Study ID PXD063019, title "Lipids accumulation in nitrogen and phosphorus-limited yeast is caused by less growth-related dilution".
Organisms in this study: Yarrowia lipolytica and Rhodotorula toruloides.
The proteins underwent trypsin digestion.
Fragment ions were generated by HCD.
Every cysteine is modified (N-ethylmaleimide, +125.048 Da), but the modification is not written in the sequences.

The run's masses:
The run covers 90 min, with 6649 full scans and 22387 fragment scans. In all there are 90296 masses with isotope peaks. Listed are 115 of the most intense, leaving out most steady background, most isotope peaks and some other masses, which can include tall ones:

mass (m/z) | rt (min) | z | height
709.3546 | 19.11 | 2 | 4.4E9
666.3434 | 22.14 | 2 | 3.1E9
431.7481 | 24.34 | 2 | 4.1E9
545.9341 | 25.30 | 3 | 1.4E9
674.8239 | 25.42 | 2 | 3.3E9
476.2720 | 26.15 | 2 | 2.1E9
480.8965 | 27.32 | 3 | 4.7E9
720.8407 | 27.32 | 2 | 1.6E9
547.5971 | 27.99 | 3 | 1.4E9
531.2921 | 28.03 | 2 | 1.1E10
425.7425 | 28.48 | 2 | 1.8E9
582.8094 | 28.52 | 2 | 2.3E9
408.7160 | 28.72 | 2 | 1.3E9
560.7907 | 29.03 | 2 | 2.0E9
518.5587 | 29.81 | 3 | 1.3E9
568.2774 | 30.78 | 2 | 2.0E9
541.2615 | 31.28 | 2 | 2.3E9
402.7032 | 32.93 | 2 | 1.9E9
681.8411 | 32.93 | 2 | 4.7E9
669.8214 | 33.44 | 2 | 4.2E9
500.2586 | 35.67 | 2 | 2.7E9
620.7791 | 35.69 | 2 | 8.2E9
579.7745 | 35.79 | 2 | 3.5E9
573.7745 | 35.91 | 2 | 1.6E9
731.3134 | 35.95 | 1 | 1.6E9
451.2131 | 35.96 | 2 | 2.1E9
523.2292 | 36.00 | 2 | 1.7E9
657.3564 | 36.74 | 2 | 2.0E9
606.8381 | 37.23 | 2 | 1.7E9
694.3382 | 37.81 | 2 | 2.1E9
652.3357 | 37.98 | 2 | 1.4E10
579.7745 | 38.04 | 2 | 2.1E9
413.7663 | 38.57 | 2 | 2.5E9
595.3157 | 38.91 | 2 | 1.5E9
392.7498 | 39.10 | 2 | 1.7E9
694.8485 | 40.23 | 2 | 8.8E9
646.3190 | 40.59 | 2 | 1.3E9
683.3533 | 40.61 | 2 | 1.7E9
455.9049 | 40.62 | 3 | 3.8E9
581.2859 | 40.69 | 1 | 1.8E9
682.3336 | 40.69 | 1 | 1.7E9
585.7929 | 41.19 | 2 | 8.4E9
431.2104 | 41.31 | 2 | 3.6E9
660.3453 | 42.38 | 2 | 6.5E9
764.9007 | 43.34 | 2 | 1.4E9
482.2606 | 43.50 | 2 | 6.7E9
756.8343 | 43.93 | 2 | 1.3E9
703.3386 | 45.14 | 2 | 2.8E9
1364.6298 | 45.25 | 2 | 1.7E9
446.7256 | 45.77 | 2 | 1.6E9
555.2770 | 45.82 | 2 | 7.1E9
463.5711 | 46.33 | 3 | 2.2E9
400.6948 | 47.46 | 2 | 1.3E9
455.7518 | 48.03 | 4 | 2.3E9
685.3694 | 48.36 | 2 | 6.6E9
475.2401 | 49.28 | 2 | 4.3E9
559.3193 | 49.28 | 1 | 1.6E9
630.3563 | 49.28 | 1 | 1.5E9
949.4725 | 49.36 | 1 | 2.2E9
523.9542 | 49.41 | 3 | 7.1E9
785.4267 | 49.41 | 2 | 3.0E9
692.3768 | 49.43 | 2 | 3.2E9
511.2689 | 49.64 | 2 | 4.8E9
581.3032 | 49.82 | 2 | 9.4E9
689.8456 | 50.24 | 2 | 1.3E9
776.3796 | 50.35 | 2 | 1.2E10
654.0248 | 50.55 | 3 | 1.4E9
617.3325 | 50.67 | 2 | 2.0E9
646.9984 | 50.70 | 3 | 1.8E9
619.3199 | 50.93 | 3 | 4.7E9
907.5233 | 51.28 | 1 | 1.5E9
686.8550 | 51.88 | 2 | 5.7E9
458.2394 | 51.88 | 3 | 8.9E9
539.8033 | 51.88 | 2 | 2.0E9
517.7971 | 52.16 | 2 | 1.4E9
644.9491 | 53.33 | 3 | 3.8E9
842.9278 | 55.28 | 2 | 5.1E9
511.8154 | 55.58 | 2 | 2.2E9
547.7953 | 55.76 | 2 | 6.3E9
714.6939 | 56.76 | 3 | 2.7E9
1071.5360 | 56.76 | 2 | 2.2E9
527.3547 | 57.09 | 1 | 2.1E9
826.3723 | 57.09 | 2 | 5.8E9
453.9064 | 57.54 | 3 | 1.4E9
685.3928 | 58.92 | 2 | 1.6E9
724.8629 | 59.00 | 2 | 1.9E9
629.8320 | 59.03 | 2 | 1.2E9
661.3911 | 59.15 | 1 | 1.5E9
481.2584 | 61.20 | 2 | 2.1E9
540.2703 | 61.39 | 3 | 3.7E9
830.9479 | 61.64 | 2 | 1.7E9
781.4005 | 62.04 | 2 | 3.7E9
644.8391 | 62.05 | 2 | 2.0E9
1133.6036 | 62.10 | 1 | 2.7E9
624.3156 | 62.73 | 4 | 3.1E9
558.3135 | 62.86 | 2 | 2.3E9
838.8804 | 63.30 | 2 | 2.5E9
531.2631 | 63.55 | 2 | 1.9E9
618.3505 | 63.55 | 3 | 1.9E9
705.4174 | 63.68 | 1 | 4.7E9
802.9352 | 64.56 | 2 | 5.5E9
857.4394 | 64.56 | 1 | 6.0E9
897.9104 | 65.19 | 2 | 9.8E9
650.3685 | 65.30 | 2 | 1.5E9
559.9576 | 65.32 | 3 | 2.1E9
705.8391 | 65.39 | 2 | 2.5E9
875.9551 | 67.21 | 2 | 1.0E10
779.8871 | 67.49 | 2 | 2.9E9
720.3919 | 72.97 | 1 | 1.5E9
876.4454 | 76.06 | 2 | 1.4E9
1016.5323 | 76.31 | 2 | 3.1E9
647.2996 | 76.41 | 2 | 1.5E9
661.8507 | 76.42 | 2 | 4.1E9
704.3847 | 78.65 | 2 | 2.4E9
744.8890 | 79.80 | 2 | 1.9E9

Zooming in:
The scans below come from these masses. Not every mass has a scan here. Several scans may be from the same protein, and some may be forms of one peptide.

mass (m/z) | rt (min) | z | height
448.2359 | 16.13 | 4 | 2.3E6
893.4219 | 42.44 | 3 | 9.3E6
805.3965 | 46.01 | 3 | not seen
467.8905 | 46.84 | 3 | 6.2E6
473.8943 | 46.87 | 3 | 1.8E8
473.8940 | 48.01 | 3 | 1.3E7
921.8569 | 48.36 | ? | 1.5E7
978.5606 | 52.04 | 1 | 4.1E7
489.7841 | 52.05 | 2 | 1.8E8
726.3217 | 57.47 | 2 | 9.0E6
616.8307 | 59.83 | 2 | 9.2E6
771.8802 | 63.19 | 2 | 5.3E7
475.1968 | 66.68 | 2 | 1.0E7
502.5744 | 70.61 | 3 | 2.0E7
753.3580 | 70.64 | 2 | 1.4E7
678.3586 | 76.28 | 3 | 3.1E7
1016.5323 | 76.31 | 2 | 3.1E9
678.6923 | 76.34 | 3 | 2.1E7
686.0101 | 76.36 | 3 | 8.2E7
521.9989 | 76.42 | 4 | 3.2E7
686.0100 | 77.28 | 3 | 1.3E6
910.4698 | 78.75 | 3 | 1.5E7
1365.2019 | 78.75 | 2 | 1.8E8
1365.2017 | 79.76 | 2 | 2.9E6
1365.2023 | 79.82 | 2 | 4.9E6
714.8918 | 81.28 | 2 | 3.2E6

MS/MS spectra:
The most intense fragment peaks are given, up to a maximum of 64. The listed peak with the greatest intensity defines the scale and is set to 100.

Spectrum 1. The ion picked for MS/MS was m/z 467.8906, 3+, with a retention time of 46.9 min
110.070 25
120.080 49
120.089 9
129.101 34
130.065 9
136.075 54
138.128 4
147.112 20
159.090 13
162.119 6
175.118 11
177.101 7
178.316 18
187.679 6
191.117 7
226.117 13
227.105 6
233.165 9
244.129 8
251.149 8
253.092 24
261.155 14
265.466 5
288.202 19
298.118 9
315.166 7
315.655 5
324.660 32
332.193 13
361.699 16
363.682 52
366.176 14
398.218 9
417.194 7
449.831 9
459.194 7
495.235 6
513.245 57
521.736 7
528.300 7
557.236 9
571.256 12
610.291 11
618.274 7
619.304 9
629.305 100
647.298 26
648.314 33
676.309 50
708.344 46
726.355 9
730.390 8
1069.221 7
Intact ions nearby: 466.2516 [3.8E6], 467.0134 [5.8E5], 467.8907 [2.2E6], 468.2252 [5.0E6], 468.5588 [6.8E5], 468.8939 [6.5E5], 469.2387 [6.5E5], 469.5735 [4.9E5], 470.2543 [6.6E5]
Possible sequences: {"FLHDYPE[-18.0106]WANK": 0.85}
From: FGENESH: predicted gene_2.115 protein (FGENESH: predicted gene_2.115, A0A0K3C992)
Peak assignments: [(147.112, "y1"), (332.193, "y3"), (629.305, "y5"), (726.355, "y6"), (363.682, "y6²⁺"), (261.155, "b2"), (398.218, "b3"), (513.245, "b4"), (676.309, "b5"), (571.256, "b9²⁺"), (129.101, "y1-H2O"), (244.129, "y2-NH3"), (315.166, "y3-NH3"), (708.344, "y6-H2O"), (495.235, "b4-H2O"), (233.165, "a2"), (648.314, "a5"), (251.149, "LH internal"), (253.092, "HD internal"), (298.118, "E[-18.0106]W internal"), (366.176, "LHD internal"), (110.070, "imm(H)"), (120.080, "imm(F)"), (136.075, "imm(Y)"), (159.090, "imm(W)")]

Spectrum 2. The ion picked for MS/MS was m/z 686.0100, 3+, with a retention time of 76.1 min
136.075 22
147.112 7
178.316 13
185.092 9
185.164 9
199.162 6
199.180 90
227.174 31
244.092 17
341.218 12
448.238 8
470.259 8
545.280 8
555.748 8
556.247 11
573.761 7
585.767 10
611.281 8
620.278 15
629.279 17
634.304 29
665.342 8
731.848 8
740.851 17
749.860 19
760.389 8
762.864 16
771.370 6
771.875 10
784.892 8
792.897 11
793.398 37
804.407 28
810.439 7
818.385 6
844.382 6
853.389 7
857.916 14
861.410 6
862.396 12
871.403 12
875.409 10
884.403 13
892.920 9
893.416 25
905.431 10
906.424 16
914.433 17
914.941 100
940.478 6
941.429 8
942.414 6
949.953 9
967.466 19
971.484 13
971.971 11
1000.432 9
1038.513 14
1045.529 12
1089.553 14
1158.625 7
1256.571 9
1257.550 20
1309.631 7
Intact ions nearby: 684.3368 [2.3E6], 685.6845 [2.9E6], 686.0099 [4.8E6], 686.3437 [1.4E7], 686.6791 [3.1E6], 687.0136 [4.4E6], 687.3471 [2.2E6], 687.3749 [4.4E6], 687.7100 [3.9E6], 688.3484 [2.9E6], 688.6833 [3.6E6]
Possible sequences: unknown

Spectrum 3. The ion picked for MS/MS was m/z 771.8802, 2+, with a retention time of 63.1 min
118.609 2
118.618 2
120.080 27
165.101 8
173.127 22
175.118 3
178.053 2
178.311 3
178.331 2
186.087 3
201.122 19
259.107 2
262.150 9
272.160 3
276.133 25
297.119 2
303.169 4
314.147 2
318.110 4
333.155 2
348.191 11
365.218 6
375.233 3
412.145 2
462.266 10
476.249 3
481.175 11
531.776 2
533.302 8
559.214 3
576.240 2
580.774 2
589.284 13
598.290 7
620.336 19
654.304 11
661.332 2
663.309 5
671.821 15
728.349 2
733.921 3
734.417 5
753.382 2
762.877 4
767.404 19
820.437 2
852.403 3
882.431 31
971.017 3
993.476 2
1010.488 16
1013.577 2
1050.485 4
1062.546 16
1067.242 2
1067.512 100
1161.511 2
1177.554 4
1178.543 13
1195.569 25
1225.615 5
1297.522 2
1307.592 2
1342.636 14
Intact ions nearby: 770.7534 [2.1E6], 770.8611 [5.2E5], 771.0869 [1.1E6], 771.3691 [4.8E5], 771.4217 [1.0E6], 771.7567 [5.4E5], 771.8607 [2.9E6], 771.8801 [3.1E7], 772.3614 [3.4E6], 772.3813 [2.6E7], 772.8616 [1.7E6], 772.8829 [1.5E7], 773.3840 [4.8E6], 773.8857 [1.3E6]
Possible sequences: {"SLFQGQDFSASISR": 0.99}
From: non-chaperonin molecular chaperone ATPase (FGENESH: predicted gene_9.267, A0A0K3CKS4)
Peak assignments: [(175.118, "y1"), (262.150, "y2"), (375.233, "y3"), (462.266, "y4"), (533.302, "y5"), (620.336, "y6"), (767.404, "y7"), (882.431, "y8"), (1010.488, "y9"), (1067.512, "y10"), (1195.569, "y11"), (598.290, "y11²⁺"), (1342.636, "y12"), (671.821, "y12²⁺"), (201.122, "b2"), (348.191, "b3"), (476.249, "b4"), (661.332, "b6"), (1050.485, "y10-NH3"), (1177.554, "y11-H2O"), (1178.543, "y11-NH3"), (589.284, "y11-H2O²⁺"), (663.309, "y12-NH3²⁺"), (173.127, "a2"), (762.877, "prec-H2O²⁺"), (186.087, "QG internal"), (272.160, "ASI internal"), (276.133, "FQ internal"), (314.147, "QGQ internal"), (333.155, "FQG internal"), (120.080, "imm(F)")]

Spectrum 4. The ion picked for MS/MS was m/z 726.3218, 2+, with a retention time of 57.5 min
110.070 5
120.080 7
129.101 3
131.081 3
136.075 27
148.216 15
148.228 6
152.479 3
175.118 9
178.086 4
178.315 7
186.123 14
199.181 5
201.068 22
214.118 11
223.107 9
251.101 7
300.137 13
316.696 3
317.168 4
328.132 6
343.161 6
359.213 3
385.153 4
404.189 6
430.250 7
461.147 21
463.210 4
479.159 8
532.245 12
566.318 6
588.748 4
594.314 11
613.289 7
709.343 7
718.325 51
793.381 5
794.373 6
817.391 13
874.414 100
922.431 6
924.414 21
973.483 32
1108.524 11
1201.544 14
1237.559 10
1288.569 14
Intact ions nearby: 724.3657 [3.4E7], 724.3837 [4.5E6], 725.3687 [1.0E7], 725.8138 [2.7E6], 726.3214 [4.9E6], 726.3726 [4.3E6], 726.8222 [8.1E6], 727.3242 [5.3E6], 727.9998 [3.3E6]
Possible sequences: {"YSCVGVWQNDR": 0.99}
From: non-chaperonin molecular chaperone ATPase (FGENESH: predicted gene_9.267, A0A0K3CKS4)
Peak assignments: [(175.118, "y1"), (404.189, "y3"), (532.245, "y4"), (718.325, "y5"), (817.391, "y6"), (874.414, "y7"), (973.483, "y8"), (1201.544, "y9"), (1288.569, "y10"), (251.101, "b2"), (479.159, "b3"), (461.147, "b3-H2O"), (223.107, "a2"), (300.137, "CV-CO internal"), (328.132, "CV internal"), (385.153, "CVG internal"), (136.075, "imm(Y)")]

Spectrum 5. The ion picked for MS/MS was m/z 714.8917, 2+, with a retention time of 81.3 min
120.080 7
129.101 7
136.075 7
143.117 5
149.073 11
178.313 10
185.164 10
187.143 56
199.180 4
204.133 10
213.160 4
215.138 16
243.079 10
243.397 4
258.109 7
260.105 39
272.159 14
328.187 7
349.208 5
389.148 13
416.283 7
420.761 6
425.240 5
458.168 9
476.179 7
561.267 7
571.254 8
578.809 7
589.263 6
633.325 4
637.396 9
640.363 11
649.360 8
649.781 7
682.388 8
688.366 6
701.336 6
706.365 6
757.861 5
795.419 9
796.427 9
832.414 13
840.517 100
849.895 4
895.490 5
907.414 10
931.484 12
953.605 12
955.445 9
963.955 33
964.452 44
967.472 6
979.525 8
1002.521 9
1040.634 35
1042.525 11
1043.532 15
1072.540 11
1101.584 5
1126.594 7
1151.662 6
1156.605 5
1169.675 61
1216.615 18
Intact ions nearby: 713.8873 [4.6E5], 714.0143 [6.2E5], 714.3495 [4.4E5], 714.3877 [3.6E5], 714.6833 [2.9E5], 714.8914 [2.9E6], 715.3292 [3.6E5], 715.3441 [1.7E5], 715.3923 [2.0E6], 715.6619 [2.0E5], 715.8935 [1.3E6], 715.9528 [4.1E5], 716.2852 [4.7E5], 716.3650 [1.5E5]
Possible sequences: {"MQESLPIDVLVGK": 0.99}
From: FGENESH: predicted gene_2.115 protein (FGENESH: predicted gene_2.115, A0A0K3C992)
Peak assignments: [(204.133, "y2"), (416.283, "y4"), (840.517, "y8"), (420.761, "y8²⁺"), (953.605, "y9"), (1040.634, "y10"), (1169.675, "y11"), (260.105, "b2"), (389.148, "b3"), (476.179, "b4"), (589.263, "b5"), (129.101, "y1-H2O"), (1151.662, "y11-H2O"), (640.363, "y12-H2O²⁺"), (243.079, "b2-NH3"), (458.168, "b4-H2O"), (571.254, "b5-H2O"), (561.267, "a5"), (185.164, "VL-CO internal"), (213.160, "VL internal"), (258.109, "QE internal"), (328.187, "IDV internal"), (425.240, "PIDV internal")]

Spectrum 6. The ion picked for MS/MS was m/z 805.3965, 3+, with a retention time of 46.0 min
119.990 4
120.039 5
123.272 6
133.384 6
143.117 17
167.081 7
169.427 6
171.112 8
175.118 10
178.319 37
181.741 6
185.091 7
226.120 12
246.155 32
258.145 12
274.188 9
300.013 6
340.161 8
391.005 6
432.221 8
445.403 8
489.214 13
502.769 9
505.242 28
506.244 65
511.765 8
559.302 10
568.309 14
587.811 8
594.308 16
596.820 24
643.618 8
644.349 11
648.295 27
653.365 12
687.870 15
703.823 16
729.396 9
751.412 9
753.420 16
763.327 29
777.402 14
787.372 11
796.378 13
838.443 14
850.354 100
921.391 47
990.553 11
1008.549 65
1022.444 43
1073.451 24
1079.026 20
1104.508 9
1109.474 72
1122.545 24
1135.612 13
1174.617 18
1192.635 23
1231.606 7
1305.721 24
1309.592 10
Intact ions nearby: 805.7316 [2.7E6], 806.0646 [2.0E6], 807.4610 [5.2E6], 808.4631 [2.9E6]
Possible sequences: {"AVSPLREPASPSLSTASDSEADAR": 0.99}
From: BY PROTMAP: gi|472582083|gb|EMS19785.1| protein kinase IKS1 [Rhodosporidium toruloides NP11] (FGENESH: predicted gene_10.267, A0A0K3CIS7)
Peak assignments: [(175.118, "y1"), (246.155, "y2"), (432.221, "y4"), (648.295, "y6"), (763.327, "y7"), (850.354, "y8"), (921.391, "y9"), (1022.444, "y10"), (1109.474, "y11"), (1309.592, "y13"), (703.823, "y14²⁺"), (1079.026, "y21²⁺"), (1122.545, "y22²⁺"), (171.112, "b2"), (258.145, "b3"), (753.420, "b7"), (1008.549, "b10"), (1192.635, "b12"), (596.820, "b12²⁺"), (1305.721, "b13"), (653.365, "b13²⁺"), (990.553, "b10-H2O"), (1174.617, "b12-H2O"), (587.811, "b12-H2O²⁺"), (644.349, "b13-H2O²⁺"), (687.870, "b14-H2O²⁺"), (143.117, "a2"), (167.081, "SP-H2O internal"), (185.091, "SP internal")]

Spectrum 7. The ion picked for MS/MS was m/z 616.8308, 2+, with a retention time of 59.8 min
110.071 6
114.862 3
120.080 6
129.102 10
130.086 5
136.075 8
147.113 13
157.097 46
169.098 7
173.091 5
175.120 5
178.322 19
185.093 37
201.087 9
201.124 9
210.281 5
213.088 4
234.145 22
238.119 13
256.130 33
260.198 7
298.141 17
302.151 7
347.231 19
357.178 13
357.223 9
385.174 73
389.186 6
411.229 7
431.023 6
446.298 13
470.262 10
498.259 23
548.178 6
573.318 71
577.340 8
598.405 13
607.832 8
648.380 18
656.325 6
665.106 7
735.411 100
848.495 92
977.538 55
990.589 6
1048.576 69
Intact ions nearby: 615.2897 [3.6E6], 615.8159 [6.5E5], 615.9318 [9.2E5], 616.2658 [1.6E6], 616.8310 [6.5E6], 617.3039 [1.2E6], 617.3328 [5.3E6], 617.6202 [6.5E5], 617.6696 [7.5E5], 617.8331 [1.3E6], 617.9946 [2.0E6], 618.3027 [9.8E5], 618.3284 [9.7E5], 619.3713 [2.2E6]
Possible sequences: {"SPAEISAMVLSK": 0.99}
From: non-chaperonin molecular chaperone ATPase (FGENESH: predicted gene_9.267, A0A0K3CKS4)
Peak assignments: [(147.113, "y1"), (234.145, "y2"), (347.231, "y3"), (446.298, "y4"), (577.340, "y5"), (648.380, "y6"), (735.411, "y7"), (848.495, "y8"), (977.538, "y9"), (1048.576, "y10"), (573.318, "y11²⁺"), (185.093, "b2"), (256.130, "b3"), (385.174, "b4"), (498.259, "b5"), (656.325, "b7"), (129.102, "y1-H2O"), (130.086, "y1-NH3"), (238.119, "b3-H2O"), (157.097, "a2"), (357.178, "a4"), (470.262, "a5"), (607.832, "prec-H2O²⁺"), (169.098, "PA internal"), (173.091, "AE-CO internal"), (201.087, "AE internal"), (201.124, "IS internal"), (298.141, "PAE internal"), (389.186, "SAMV internal"), (411.229, "PAEI internal")]

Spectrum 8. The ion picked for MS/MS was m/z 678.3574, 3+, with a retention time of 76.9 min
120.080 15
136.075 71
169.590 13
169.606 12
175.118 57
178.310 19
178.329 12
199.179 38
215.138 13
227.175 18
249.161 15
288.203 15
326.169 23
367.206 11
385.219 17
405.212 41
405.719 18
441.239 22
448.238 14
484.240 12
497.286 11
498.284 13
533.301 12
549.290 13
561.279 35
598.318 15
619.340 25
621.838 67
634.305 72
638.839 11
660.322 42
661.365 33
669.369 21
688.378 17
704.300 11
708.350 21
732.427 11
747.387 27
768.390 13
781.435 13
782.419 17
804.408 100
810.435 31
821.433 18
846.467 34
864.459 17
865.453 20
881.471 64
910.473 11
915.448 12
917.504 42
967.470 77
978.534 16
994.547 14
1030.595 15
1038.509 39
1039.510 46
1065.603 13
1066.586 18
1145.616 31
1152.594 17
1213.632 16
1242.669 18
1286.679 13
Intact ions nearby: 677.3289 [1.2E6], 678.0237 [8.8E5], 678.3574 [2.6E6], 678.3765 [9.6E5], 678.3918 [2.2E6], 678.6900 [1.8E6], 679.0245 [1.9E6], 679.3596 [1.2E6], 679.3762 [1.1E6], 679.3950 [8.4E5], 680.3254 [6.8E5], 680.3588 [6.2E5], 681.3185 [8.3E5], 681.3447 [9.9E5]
Possible sequences: {"IINEPTAAAIAYGLGEATEK picked at isotope +1": 0.90}
From: non-chaperonin molecular chaperone ATPase (FGENESH: predicted gene_9.267, A0A0K3CKS4)
Peak assignments: [(448.238, "y4"), (634.305, "y6"), (747.387, "y7"), (804.408, "y8"), (967.470, "y9"), (484.240, "y9²⁺"), (1038.509, "y10"), (227.175, "b2"), (810.435, "b8"), (881.471, "b9"), (994.547, "b10"), (199.179, "a2"), (405.212, "IAYG internal"), (136.075, "imm(Y)"), (1039.510, "y10+i")]

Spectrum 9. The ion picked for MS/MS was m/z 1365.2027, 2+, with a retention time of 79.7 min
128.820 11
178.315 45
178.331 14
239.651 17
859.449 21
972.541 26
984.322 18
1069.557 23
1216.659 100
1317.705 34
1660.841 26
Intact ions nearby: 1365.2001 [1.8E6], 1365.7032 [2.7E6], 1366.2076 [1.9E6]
Possible sequences: {"LLESLQGEQATQNTPFLDENALVAK": 0.60}
From: FGENESH: predicted gene_2.115 protein (FGENESH: predicted gene_2.115, A0A0K3C992), if the peptide is right
Peak assignments: [(859.449, "y8"), (972.541, "y9"), (1216.659, "y11"), (1317.705, "y12"), (1660.841, "y15"), (1069.557, "b10")]

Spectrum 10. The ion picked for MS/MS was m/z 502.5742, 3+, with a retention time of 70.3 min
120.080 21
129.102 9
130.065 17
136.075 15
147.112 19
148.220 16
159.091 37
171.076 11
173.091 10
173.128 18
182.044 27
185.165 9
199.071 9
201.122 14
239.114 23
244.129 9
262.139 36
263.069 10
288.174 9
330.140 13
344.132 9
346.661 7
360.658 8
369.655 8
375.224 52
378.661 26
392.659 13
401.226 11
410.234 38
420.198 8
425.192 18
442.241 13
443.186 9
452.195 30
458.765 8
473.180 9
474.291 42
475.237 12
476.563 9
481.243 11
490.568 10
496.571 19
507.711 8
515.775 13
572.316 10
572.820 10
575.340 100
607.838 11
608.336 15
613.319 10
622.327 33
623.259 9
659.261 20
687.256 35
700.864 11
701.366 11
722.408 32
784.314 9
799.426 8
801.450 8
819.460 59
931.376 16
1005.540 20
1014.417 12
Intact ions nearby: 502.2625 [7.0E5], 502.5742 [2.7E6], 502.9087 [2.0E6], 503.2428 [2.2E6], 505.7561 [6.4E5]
Possible sequences: {"DM[+15.9949]THWPFTVIDK": 0.99}
From: non-chaperonin molecular chaperone ATPase (FGENESH: predicted gene_9.267, A0A0K3CKS4)
Peak assignments: [(147.112, "y1"), (262.139, "y2"), (375.224, "y3"), (474.291, "y4"), (575.340, "y5"), (288.174, "y5²⁺"), (722.408, "y6"), (819.460, "y7"), (410.234, "y7²⁺"), (1005.540, "y8"), (622.327, "y10²⁺"), (263.069, "b2"), (687.256, "b5"), (344.132, "b5²⁺"), (784.314, "b6"), (392.659, "b6²⁺"), (931.376, "b7"), (129.102, "y1-H2O"), (244.129, "y2-H2O"), (801.450, "y7-H2O"), (401.226, "y7-H2O²⁺"), (613.319, "y10-H2O²⁺"), (199.071, "b2-CH4SO"), (623.259, "b5-CH4SO"), (1014.417, "b8-H2O"), (507.711, "b8-H2O²⁺"), (659.261, "a5"), (481.243, "prec-CH4SO³⁺"), (496.571, "prec-H2O³⁺"), (173.128, "TV-CO internal"), (201.122, "TV internal"), (239.114, "TH internal"), (425.192, "THW internal"), (120.080, "imm(F)"), (159.091, "imm(W)")]

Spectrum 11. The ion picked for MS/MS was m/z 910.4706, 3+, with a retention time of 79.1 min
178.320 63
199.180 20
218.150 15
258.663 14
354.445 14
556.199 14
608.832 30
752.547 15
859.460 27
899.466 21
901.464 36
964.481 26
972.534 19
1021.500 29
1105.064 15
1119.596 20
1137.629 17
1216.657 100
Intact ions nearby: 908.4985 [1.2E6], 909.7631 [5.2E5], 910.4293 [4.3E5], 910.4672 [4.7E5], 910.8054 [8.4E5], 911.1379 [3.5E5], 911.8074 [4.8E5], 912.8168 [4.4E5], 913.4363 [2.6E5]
Possible sequences: {"LLESLQGEQATQNTPFLDENALVAK": 0.60}
From: FGENESH: predicted gene_2.115 protein (FGENESH: predicted gene_2.115, A0A0K3C992), if the peptide is right
Peak assignments: [(218.150, "y2"), (972.534, "y9"), (1119.596, "y10"), (1216.657, "y11"), (608.832, "y11²⁺"), (199.180, "a2")]

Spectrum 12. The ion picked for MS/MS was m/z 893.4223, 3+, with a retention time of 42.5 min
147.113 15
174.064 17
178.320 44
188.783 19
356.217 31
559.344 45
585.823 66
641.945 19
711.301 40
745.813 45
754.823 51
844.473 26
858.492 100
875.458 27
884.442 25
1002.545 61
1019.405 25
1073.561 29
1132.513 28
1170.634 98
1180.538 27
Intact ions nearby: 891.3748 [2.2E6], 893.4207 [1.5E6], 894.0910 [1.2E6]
Possible sequences: {"SPDHSSH[+15.9949]SPALSSDSPAGSPTTPTLTK": 0.15, "SPDH[+15.9949]SSHSPALSSDSPAGSPTTPTLTK": 0.15}
From: Uncharacterized protein (FGENESH: predicted gene_10.29, A0A0K3CQ80), if the peptide is right
Peak assignments, taking the likeliest candidate: [(147.113, "y1"), (559.344, "y5"), (858.492, "y8"), (1002.545, "y10"), (1170.634, "y12"), (585.823, "y12²⁺"), (1132.513, "b11"), (711.301, "b14²⁺"), (754.823, "b15²⁺"), (745.813, "b15-H2O²⁺")]

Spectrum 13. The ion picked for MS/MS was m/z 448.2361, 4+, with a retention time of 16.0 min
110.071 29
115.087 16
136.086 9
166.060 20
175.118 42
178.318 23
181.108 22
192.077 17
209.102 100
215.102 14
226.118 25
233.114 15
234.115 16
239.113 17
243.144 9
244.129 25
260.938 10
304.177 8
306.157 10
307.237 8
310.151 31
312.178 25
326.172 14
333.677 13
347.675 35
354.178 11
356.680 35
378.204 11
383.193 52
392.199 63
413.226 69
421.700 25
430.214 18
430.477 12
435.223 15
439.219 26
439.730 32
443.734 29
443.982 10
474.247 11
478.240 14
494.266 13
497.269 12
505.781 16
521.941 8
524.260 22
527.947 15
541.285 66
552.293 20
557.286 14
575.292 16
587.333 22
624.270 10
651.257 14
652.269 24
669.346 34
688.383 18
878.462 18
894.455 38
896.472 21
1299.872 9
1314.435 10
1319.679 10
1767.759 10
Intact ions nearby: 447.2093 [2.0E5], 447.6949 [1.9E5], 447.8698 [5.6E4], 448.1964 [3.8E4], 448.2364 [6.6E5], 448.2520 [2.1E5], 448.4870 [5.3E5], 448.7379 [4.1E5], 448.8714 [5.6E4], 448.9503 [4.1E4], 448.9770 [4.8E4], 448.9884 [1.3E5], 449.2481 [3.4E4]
Possible sequences: {"AHTPAPHAIPQQQTHR": 0.99}
From: FGENESH: predicted gene_2.115 protein (FGENESH: predicted gene_2.115, A0A0K3C992)
Peak assignments: [(175.118, "y1"), (312.178, "y2"), (413.226, "y3"), (541.285, "y4"), (669.346, "y5"), (894.455, "y7"), (494.266, "y13³⁺"), (527.947, "y14³⁺"), (430.477, "y15⁴⁺"), (209.102, "b2"), (310.151, "b3"), (478.240, "b5"), (575.292, "b6"), (356.680, "b7²⁺"), (392.199, "b8²⁺"), (896.472, "b9"), (497.269, "b10²⁺"), (524.260, "y4-NH3"), (326.172, "y5-H2O²⁺"), (439.219, "y7-NH3²⁺"), (557.286, "b6-H2O"), (347.675, "b7-H2O²⁺"), (383.193, "b8-H2O²⁺"), (878.462, "b9-H2O"), (439.730, "b9-H2O²⁺"), (552.293, "b11-H2O²⁺"), (181.108, "a2"), (443.734, "prec-H2O⁴⁺"), (443.982, "prec-NH3⁴⁺"), (226.118, "PQ internal"), (239.113, "HT internal"), (306.157, "APH internal"), (354.178, "PQQ internal"), (474.247, "PAPHA internal"), (587.333, "PAPHAI internal"), (110.071, "imm(H)")]

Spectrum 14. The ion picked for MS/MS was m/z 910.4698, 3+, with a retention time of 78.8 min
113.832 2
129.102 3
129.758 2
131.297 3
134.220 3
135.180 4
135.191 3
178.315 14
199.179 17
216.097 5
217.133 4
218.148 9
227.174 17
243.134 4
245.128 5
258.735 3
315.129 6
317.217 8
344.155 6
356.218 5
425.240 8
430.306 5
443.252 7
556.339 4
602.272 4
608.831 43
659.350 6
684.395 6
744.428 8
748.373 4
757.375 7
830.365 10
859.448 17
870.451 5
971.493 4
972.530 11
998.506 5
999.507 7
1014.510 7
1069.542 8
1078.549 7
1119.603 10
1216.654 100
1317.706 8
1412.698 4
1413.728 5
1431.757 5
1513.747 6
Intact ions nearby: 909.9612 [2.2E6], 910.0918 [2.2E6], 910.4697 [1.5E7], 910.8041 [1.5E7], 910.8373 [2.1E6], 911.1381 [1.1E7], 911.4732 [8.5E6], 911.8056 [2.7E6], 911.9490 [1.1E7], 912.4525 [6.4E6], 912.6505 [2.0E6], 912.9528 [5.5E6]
Possible sequences: {"LLESLQGEQATQNTPFLDENALVAK": 0.99}
From: FGENESH: predicted gene_2.115 protein (FGENESH: predicted gene_2.115, A0A0K3C992)
Peak assignments: [(218.148, "y2"), (317.217, "y3"), (430.306, "y4"), (744.428, "y7"), (859.448, "y8"), (972.530, "y9"), (1119.603, "y10"), (1216.654, "y11"), (608.831, "y11²⁺"), (1317.706, "y12"), (659.350, "y12²⁺"), (1431.757, "y13"), (227.174, "b2"), (356.218, "b3"), (443.252, "b4"), (556.339, "b5"), (684.395, "b6"), (870.451, "b8"), (998.506, "b9"), (1069.542, "b10"), (1412.698, "b13"), (1513.747, "b14"), (129.102, "y1-H2O"), (1413.728, "y13-H2O"), (1014.510, "y19-H2O²⁺"), (1078.549, "y20-H2O²⁺"), (425.240, "b4-H2O"), (199.179, "a2"), (216.097, "NT internal"), (217.133, "PF-CO internal"), (243.134, "LE internal"), (245.128, "PF internal"), (315.129, "QGE internal"), (344.155, "TQN internal")]

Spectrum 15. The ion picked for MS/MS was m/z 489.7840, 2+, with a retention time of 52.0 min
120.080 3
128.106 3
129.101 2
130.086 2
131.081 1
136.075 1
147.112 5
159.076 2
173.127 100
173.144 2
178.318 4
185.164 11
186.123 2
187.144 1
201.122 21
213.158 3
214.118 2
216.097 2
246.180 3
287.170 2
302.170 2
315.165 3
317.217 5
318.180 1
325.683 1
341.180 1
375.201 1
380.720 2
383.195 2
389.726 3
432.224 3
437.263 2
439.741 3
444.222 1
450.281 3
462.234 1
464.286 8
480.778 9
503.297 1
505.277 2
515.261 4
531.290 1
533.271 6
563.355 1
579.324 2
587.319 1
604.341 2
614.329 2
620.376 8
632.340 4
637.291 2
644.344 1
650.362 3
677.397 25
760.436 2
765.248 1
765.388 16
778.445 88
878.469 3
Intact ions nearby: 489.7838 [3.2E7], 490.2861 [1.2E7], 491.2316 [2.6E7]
Possible sequences: {"SITGGVFAVK": 0.99}
From: non-chaperonin molecular chaperone ATPase (FGENESH: predicted gene_9.267, A0A0K3CKS4)
Peak assignments: [(147.112, "y1"), (246.180, "y2"), (317.217, "y3"), (464.286, "y4"), (563.355, "y5"), (620.376, "y6"), (677.397, "y7"), (778.445, "y8"), (389.726, "y8²⁺"), (201.122, "b2"), (302.170, "b3"), (129.101, "y1-H2O"), (130.086, "y1-NH3"), (760.436, "y8-H2O"), (380.720, "y8-H2O²⁺"), (437.263, "y9-H2O²⁺"), (341.180, "b4-H2O"), (644.344, "b7-H2O"), (173.127, "a2"), (480.778, "prec-H2O²⁺"), (131.081, "TG-CO internal"), (159.076, "TG internal"), (214.118, "GGV internal"), (216.097, "TGG internal"), (315.165, "TGGV internal"), (318.180, "VFA internal"), (375.201, "GVFA internal"), (120.080, "imm(F)")]

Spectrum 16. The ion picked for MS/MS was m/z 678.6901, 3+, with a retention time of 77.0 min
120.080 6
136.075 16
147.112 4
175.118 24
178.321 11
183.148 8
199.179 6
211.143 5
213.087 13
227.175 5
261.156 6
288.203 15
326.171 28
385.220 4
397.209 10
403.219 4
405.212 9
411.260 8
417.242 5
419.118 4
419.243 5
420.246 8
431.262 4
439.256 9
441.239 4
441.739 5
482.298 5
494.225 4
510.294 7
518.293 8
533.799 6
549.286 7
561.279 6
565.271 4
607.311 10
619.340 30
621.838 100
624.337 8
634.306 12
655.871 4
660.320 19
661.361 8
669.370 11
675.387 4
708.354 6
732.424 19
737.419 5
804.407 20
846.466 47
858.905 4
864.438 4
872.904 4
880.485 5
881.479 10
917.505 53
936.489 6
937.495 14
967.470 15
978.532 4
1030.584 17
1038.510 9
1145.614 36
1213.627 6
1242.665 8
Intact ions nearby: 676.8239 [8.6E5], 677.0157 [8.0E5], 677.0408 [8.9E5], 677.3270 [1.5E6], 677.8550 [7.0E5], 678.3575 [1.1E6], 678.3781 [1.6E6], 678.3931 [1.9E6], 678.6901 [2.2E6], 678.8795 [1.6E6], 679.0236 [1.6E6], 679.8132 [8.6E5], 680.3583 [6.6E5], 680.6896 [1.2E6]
Possible sequences: {"IINEPTAAAIAYGLGEATEK picked at isotope +2": 0.80}
From: non-chaperonin molecular chaperone ATPase (FGENESH: predicted gene_9.267, A0A0K3CKS4), if the peptide is right
Peak assignments: [(147.112, "y1"), (634.306, "y6"), (804.407, "y8"), (967.470, "y9"), (1038.510, "y10"), (227.175, "b2"), (881.479, "b9"), (864.438, "b9-NH3"), (199.179, "a2"), (136.075, "imm(Y)")]

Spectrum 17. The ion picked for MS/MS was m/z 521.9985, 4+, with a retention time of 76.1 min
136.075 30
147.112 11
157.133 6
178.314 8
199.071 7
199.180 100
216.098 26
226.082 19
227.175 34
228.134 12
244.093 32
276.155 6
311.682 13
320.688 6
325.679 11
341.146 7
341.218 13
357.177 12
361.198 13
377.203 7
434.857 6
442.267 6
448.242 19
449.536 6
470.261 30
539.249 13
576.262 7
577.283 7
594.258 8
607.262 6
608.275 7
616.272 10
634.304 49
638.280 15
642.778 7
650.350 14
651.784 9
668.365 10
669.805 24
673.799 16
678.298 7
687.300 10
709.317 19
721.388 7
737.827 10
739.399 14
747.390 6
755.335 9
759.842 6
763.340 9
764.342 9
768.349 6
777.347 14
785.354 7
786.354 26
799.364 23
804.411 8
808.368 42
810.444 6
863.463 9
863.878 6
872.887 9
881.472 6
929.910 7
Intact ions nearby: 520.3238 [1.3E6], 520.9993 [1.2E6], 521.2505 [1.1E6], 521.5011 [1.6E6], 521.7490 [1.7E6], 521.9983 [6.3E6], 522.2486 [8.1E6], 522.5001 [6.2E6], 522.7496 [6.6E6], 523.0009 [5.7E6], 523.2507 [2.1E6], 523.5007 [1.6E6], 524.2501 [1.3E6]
Possible sequences: unassigned

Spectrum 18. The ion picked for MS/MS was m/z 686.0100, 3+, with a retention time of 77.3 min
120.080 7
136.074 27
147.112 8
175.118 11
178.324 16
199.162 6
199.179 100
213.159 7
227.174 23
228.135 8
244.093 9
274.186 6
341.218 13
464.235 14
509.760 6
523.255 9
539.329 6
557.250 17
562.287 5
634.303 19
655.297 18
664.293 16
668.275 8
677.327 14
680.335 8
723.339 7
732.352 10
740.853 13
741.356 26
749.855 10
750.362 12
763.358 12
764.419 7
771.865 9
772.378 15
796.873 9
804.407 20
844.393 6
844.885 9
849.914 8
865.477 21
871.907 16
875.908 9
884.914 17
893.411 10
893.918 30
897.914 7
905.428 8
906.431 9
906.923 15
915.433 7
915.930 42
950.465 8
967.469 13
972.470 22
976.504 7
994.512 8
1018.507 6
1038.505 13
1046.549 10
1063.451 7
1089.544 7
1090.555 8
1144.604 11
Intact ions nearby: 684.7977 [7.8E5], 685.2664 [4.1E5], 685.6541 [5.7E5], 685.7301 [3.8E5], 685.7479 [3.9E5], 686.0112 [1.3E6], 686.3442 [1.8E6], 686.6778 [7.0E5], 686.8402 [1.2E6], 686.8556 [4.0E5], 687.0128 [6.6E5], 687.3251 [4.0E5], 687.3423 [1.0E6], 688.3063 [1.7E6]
Possible sequences: {"IINEPTAAAIAYGLGEATEK with an aluminium ion in place of three protons (+23.958 Da) (unlocalised)": 0.40}
From: non-chaperonin molecular chaperone ATPase (FGENESH: predicted gene_9.267, A0A0K3CKS4), if the peptide is right
Peak assignments: [(147.112, "y1"), (634.303, "y6"), (804.407, "y8"), (967.469, "y9"), (1038.505, "y10"), (915.433, "y18²⁺"), (227.174, "b2"), (341.218, "b3"), (763.358, "b7"), (905.428, "b9"), (1018.507, "b10"), (1089.544, "b11"), (199.179, "a2"), (680.335, "prec-NH3³⁺"), (228.135, "GLG internal"), (136.074, "imm(Y)"), (1090.555, "b11+i")]

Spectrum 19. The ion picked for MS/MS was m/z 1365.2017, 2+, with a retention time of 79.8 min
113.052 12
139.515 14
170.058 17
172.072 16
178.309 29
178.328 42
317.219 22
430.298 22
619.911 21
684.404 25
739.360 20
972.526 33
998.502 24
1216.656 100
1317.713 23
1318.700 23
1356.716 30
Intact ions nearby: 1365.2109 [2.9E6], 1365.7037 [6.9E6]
The same neutral mass as scan 14, at another charge. Shared peaks include scan 14's b6, b9, y3, y4, y9, y11 and y12.
Possible sequences: {"LLESLQGEQATQNTPFLDENALVAK": 0.90}
From: FGENESH: predicted gene_2.115 protein (FGENESH: predicted gene_2.115, A0A0K3C992)
Peak assignments: [(317.219, "y3"), (430.298, "y4"), (972.526, "y9"), (1216.656, "y11"), (1317.713, "y12"), (684.404, "b6"), (998.502, "b9"), (1356.716, "prec-NH3²⁺")]

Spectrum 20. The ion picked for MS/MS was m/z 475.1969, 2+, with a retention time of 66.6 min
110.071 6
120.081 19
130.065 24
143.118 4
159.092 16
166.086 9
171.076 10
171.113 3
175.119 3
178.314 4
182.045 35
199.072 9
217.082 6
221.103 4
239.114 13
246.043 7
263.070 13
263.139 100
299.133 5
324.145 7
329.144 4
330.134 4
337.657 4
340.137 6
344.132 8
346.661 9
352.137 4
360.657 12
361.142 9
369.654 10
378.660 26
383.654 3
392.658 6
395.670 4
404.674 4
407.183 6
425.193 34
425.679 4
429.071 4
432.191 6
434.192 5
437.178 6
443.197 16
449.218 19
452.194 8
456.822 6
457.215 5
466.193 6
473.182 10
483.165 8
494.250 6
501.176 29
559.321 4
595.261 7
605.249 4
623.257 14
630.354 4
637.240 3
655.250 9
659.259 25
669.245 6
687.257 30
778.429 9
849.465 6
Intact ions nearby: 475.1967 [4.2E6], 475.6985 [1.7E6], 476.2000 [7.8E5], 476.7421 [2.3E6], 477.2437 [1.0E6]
Against scan 10, the neutral mass is about 556.32 Da lighter. Recurring here: scan 10's b2, b5, b5²⁺ and b6²⁺. Shifted by that mass: scan 10's y6 to 166.086 (y1 here), y7 to 263.139 (y2 here), y8 to 449.218 (y3 here).
Possible sequences: {"DM[+15.9949]THWPF": 0.90}
From: non-chaperonin molecular chaperone ATPase (FGENESH: predicted gene_9.267, A0A0K3CKS4)
Peak assignments: [(166.086, "y1"), (263.139, "y2"), (449.218, "y3"), (263.070, "b2"), (501.176, "b4"), (687.257, "b5"), (344.132, "b5²⁺"), (392.658, "b6²⁺"), (199.072, "b2-CH4SO"), (437.178, "b4-CH4SO"), (483.165, "b4-H2O"), (623.257, "b5-CH4SO"), (669.245, "b5-H2O"), (383.654, "b6-H2O²⁺"), (473.182, "a4"), (659.259, "a5"), (443.197, "prec-CH4SO²⁺"), (466.193, "prec-H2O²⁺"), (407.183, "THW-H2O internal"), (425.193, "THW internal"), (110.071, "imm(H)"), (120.081, "imm(F)"), (159.092, "imm(W)")]

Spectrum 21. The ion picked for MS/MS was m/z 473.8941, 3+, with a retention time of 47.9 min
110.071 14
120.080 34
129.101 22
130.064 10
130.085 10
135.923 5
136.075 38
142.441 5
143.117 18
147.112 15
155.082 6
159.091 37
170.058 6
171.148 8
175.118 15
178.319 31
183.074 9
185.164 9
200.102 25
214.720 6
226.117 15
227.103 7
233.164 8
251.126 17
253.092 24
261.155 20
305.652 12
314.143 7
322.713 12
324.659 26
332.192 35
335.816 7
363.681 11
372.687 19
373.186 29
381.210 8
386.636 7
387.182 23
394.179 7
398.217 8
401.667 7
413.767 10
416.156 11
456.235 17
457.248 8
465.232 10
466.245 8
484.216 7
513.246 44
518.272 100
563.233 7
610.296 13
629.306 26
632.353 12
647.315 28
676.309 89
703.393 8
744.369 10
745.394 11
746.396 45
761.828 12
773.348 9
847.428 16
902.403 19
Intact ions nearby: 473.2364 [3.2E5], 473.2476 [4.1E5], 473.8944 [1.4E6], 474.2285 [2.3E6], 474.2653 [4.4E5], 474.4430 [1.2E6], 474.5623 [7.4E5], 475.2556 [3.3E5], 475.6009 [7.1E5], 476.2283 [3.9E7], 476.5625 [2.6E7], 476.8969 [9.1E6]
Against scan 1, the neutral mass is about 18.01 Da heavier. Recurring here: scan 1's b2, b3, b4, b5, y1 and y3. Shifted by that mass, divided by the ion's charge: that scan's y5 to 647.315, y6 to 744.369, y6²⁺ to 372.687.
Possible sequences: {"FLHDYPEWANK": 0.99}
From: FGENESH: predicted gene_2.115 protein (FGENESH: predicted gene_2.115, A0A0K3C992)
Peak assignments: [(147.112, "y1"), (332.192, "y3"), (518.272, "y4"), (647.315, "y5"), (744.369, "y6"), (372.687, "y6²⁺"), (261.155, "b2"), (398.217, "b3"), (513.246, "b4"), (676.309, "b5"), (773.348, "b6"), (387.182, "b6²⁺"), (902.403, "b7"), (129.101, "y1-H2O"), (130.085, "y1-NH3"), (251.126, "y4-NH3²⁺"), (629.306, "y5-H2O"), (363.681, "y6-H2O²⁺"), (233.164, "a2"), (227.103, "PE internal"), (253.092, "HD internal"), (416.156, "HDY internal"), (484.216, "PEWA internal"), (110.071, "imm(H)"), (120.080, "imm(F)"), (136.075, "imm(Y)"), (159.091, "imm(W)")]

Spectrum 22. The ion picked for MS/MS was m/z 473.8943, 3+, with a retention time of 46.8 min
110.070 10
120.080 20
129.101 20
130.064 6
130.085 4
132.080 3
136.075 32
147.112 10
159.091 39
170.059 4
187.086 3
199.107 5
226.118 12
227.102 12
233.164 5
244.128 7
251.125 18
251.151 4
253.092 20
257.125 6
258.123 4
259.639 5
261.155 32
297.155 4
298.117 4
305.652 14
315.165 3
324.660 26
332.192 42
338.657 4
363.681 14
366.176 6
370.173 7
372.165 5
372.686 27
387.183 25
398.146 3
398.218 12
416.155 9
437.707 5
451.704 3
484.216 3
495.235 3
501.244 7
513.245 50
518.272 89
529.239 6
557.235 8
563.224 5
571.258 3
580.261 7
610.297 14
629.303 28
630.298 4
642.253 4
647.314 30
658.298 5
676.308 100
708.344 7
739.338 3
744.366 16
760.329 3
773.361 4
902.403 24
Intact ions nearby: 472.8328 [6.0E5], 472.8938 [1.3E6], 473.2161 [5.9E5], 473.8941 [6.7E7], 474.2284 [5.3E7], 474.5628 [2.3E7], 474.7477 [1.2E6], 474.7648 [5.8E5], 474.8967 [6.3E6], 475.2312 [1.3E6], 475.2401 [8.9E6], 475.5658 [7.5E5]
Same precursor as scan 21. Shared peaks include that scan's b6²⁺, b7, y1, y3, y4, y5, y6 and y6²⁺.
Possible sequences: {"FLHDYPEWANK": 0.99}
From: FGENESH: predicted gene_2.115 protein (FGENESH: predicted gene_2.115, A0A0K3C992)
Peak assignments: [(147.112, "y1"), (332.192, "y3"), (518.272, "y4"), (259.639, "y4²⁺"), (647.314, "y5"), (744.366, "y6"), (372.686, "y6²⁺"), (398.218, "b3"), (513.245, "b4"), (257.125, "b4²⁺"), (676.308, "b5"), (338.657, "b5²⁺"), (773.361, "b6"), (387.183, "b6²⁺"), (902.403, "b7"), (451.704, "b7²⁺"), (580.261, "b9²⁺"), (129.101, "y1-H2O"), (130.085, "y1-NH3"), (244.128, "y2-NH3"), (315.165, "y3-NH3"), (501.244, "y4-NH3"), (251.125, "y4-NH3²⁺"), (629.303, "y5-H2O"), (363.681, "y6-H2O²⁺"), (495.235, "b4-H2O"), (658.298, "b5-H2O"), (571.258, "b9-H2O²⁺"), (233.164, "a2"), (199.107, "PE-CO internal"), (227.102, "PE internal"), (251.151, "LH internal"), (253.092, "HD internal"), (258.123, "WA internal"), (366.176, "LHD internal"), (372.165, "WAN internal"), (416.155, "HDY internal"), (484.216, "PEWA internal"), (529.239, "LHDY internal"), (110.070, "imm(H)"), (120.080, "imm(F)"), (136.075, "imm(Y)"), (159.091, "imm(W)")]

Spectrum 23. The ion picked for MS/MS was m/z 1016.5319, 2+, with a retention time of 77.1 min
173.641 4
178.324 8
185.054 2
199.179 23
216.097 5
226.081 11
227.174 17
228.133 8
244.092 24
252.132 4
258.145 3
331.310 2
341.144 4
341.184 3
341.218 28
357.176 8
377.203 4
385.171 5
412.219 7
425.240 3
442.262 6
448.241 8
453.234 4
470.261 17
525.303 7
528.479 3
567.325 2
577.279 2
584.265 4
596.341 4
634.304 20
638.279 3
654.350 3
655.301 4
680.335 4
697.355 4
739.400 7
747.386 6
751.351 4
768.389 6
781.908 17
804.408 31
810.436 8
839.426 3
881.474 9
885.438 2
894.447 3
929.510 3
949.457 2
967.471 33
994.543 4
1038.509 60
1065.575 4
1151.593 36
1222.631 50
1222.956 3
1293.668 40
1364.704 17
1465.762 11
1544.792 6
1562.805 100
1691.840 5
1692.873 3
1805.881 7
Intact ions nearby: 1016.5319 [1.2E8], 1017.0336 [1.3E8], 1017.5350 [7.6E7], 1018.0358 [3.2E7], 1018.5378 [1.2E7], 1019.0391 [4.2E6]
Possible sequences: {"IINEPTAAAIAYGLGEATEK": 0.99}
From: non-chaperonin molecular chaperone ATPase (FGENESH: predicted gene_9.267, A0A0K3CKS4)
Peak assignments: [(377.203, "y3"), (448.241, "y4"), (577.279, "y5"), (634.304, "y6"), (747.386, "y7"), (804.408, "y8"), (967.471, "y9"), (1038.509, "y10"), (1151.593, "y11"), (1222.631, "y12"), (1293.668, "y13"), (1364.704, "y14"), (1465.762, "y15"), (1562.805, "y16"), (781.908, "y16²⁺"), (1691.840, "y17"), (1805.881, "y18"), (227.174, "b2"), (341.218, "b3"), (470.261, "b4"), (739.400, "b7"), (810.436, "b8"), (881.474, "b9"), (258.145, "y2-H2O"), (949.457, "y9-H2O"), (1544.792, "y16-H2O"), (894.447, "y18-H2O²⁺"), (453.234, "b4-NH3"), (199.179, "a2"), (442.262, "a4"), (216.097, "NE-CO internal"), (226.081, "NE-H2O internal"), (228.133, "IN internal"), (244.092, "NE internal"), (341.144, "NEP internal"), (341.184, "PTAA internal"), (357.176, "INE internal"), (412.219, "PTAAA internal"), (525.303, "PTAAAI internal")]

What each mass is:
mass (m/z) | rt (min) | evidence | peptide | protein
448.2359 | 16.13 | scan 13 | AHTPAPHAIPQQQTHR | FGENESH: predicted gene_2.115 protein (A0A0K3C992)
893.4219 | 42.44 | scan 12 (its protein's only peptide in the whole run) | SPDHSSH[+15.9949]SPALSSDSPAGSPTTPTLTK (only a guess) | Uncharacterized protein (A0A0K3CQ80), if the peptide is right (rests on one peptide)
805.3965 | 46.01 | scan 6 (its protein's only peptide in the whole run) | AVSPLREPASPSLSTASDSEADAR | BY PROTMAP: gi|472582083|gb|EMS19785.1| protein kinase IKS1 [Rhodosporidium toruloides NP11] (A0A0K3CIS7) (rests on one peptide)
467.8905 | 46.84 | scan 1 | FLHDYPE[-18.0106]WANK | FGENESH: predicted gene_2.115 protein (A0A0K3C992)
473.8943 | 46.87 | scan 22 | FLHDYPEWANK | FGENESH: predicted gene_2.115 protein (A0A0K3C992)
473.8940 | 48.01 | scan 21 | FLHDYPEWANK | FGENESH: predicted gene_2.115 protein (A0A0K3C992)
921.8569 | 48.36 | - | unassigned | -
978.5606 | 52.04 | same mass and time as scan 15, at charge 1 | SITGGVFAVK | non-chaperonin molecular chaperone ATPase (A0A0K3CKS4)
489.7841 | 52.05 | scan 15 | SITGGVFAVK | non-chaperonin molecular chaperone ATPase (A0A0K3CKS4)
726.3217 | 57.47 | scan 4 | YSCVGVWQNDR | non-chaperonin molecular chaperone ATPase (A0A0K3CKS4)
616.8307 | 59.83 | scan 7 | SPAEISAMVLSK | non-chaperonin molecular chaperone ATPase (A0A0K3CKS4)
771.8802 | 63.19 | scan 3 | SLFQGQDFSASISR | non-chaperonin molecular chaperone ATPase (A0A0K3CKS4)
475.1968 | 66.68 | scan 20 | DM[+15.9949]THWPF | non-chaperonin molecular chaperone ATPase (A0A0K3CKS4)
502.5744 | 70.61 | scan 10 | DM[+15.9949]THWPFTVIDK | non-chaperonin molecular chaperone ATPase (A0A0K3CKS4)
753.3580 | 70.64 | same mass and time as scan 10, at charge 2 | DM[+15.9949]THWPFTVIDK | non-chaperonin molecular chaperone ATPase (A0A0K3CKS4)
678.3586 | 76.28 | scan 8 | IINEPTAAAIAYGLGEATEK picked at isotope +1 | non-chaperonin molecular chaperone ATPase (A0A0K3CKS4)
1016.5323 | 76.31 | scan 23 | IINEPTAAAIAYGLGEATEK | non-chaperonin molecular chaperone ATPase (A0A0K3CKS4)
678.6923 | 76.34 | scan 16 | IINEPTAAAIAYGLGEATEK picked at isotope +2 (uncertain) | non-chaperonin molecular chaperone ATPase (A0A0K3CKS4), if the peptide is right
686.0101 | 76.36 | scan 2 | unassigned | -
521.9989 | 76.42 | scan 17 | unassigned | -
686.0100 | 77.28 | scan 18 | IINEPTAAAIAYGLGEATEK, carrying an aluminium ion in place of three protons (+23.958 Da) at an undetermined site (only a guess) | non-chaperonin molecular chaperone ATPase (A0A0K3CKS4), if the peptide is right
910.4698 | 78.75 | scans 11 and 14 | LLESLQGEQATQNTPFLDENALVAK | FGENESH: predicted gene_2.115 protein (A0A0K3C992)
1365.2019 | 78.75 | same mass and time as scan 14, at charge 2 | LLESLQGEQATQNTPFLDENALVAK | FGENESH: predicted gene_2.115 protein (A0A0K3C992)
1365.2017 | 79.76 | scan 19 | LLESLQGEQATQNTPFLDENALVAK | FGENESH: predicted gene_2.115 protein (A0A0K3C992)
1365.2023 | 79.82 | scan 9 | LLESLQGEQATQNTPFLDENALVAK (uncertain) | FGENESH: predicted gene_2.115 protein (A0A0K3C992), if the peptide is right
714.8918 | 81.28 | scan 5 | MQESLPIDVLVGK | FGENESH: predicted gene_2.115 protein (A0A0K3C992)

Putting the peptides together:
- Scans 1, 5, 13, 14, 19, 21 and 22: 4 peptides of FGENESH: predicted gene_2.115 protein (FGENESH: predicted gene_2.115, A0A0K3C992). These scans cover residues 212-227, 521-531, 688-712 and 863-875 of its 1024 residues. Scans 9 and 11 may belong here too.
- Scans 3, 4, 7, 8, 10, 15, 20 and 23: 7 peptides of non-chaperonin molecular chaperone ATPase (FGENESH: predicted gene_9.267, A0A0K3CKS4). These scans cover residues 32-42, 103-114, 132-143, 189-208, 231-240 and 306-319 of its 629 residues. Scans 16 and 18 may belong here too.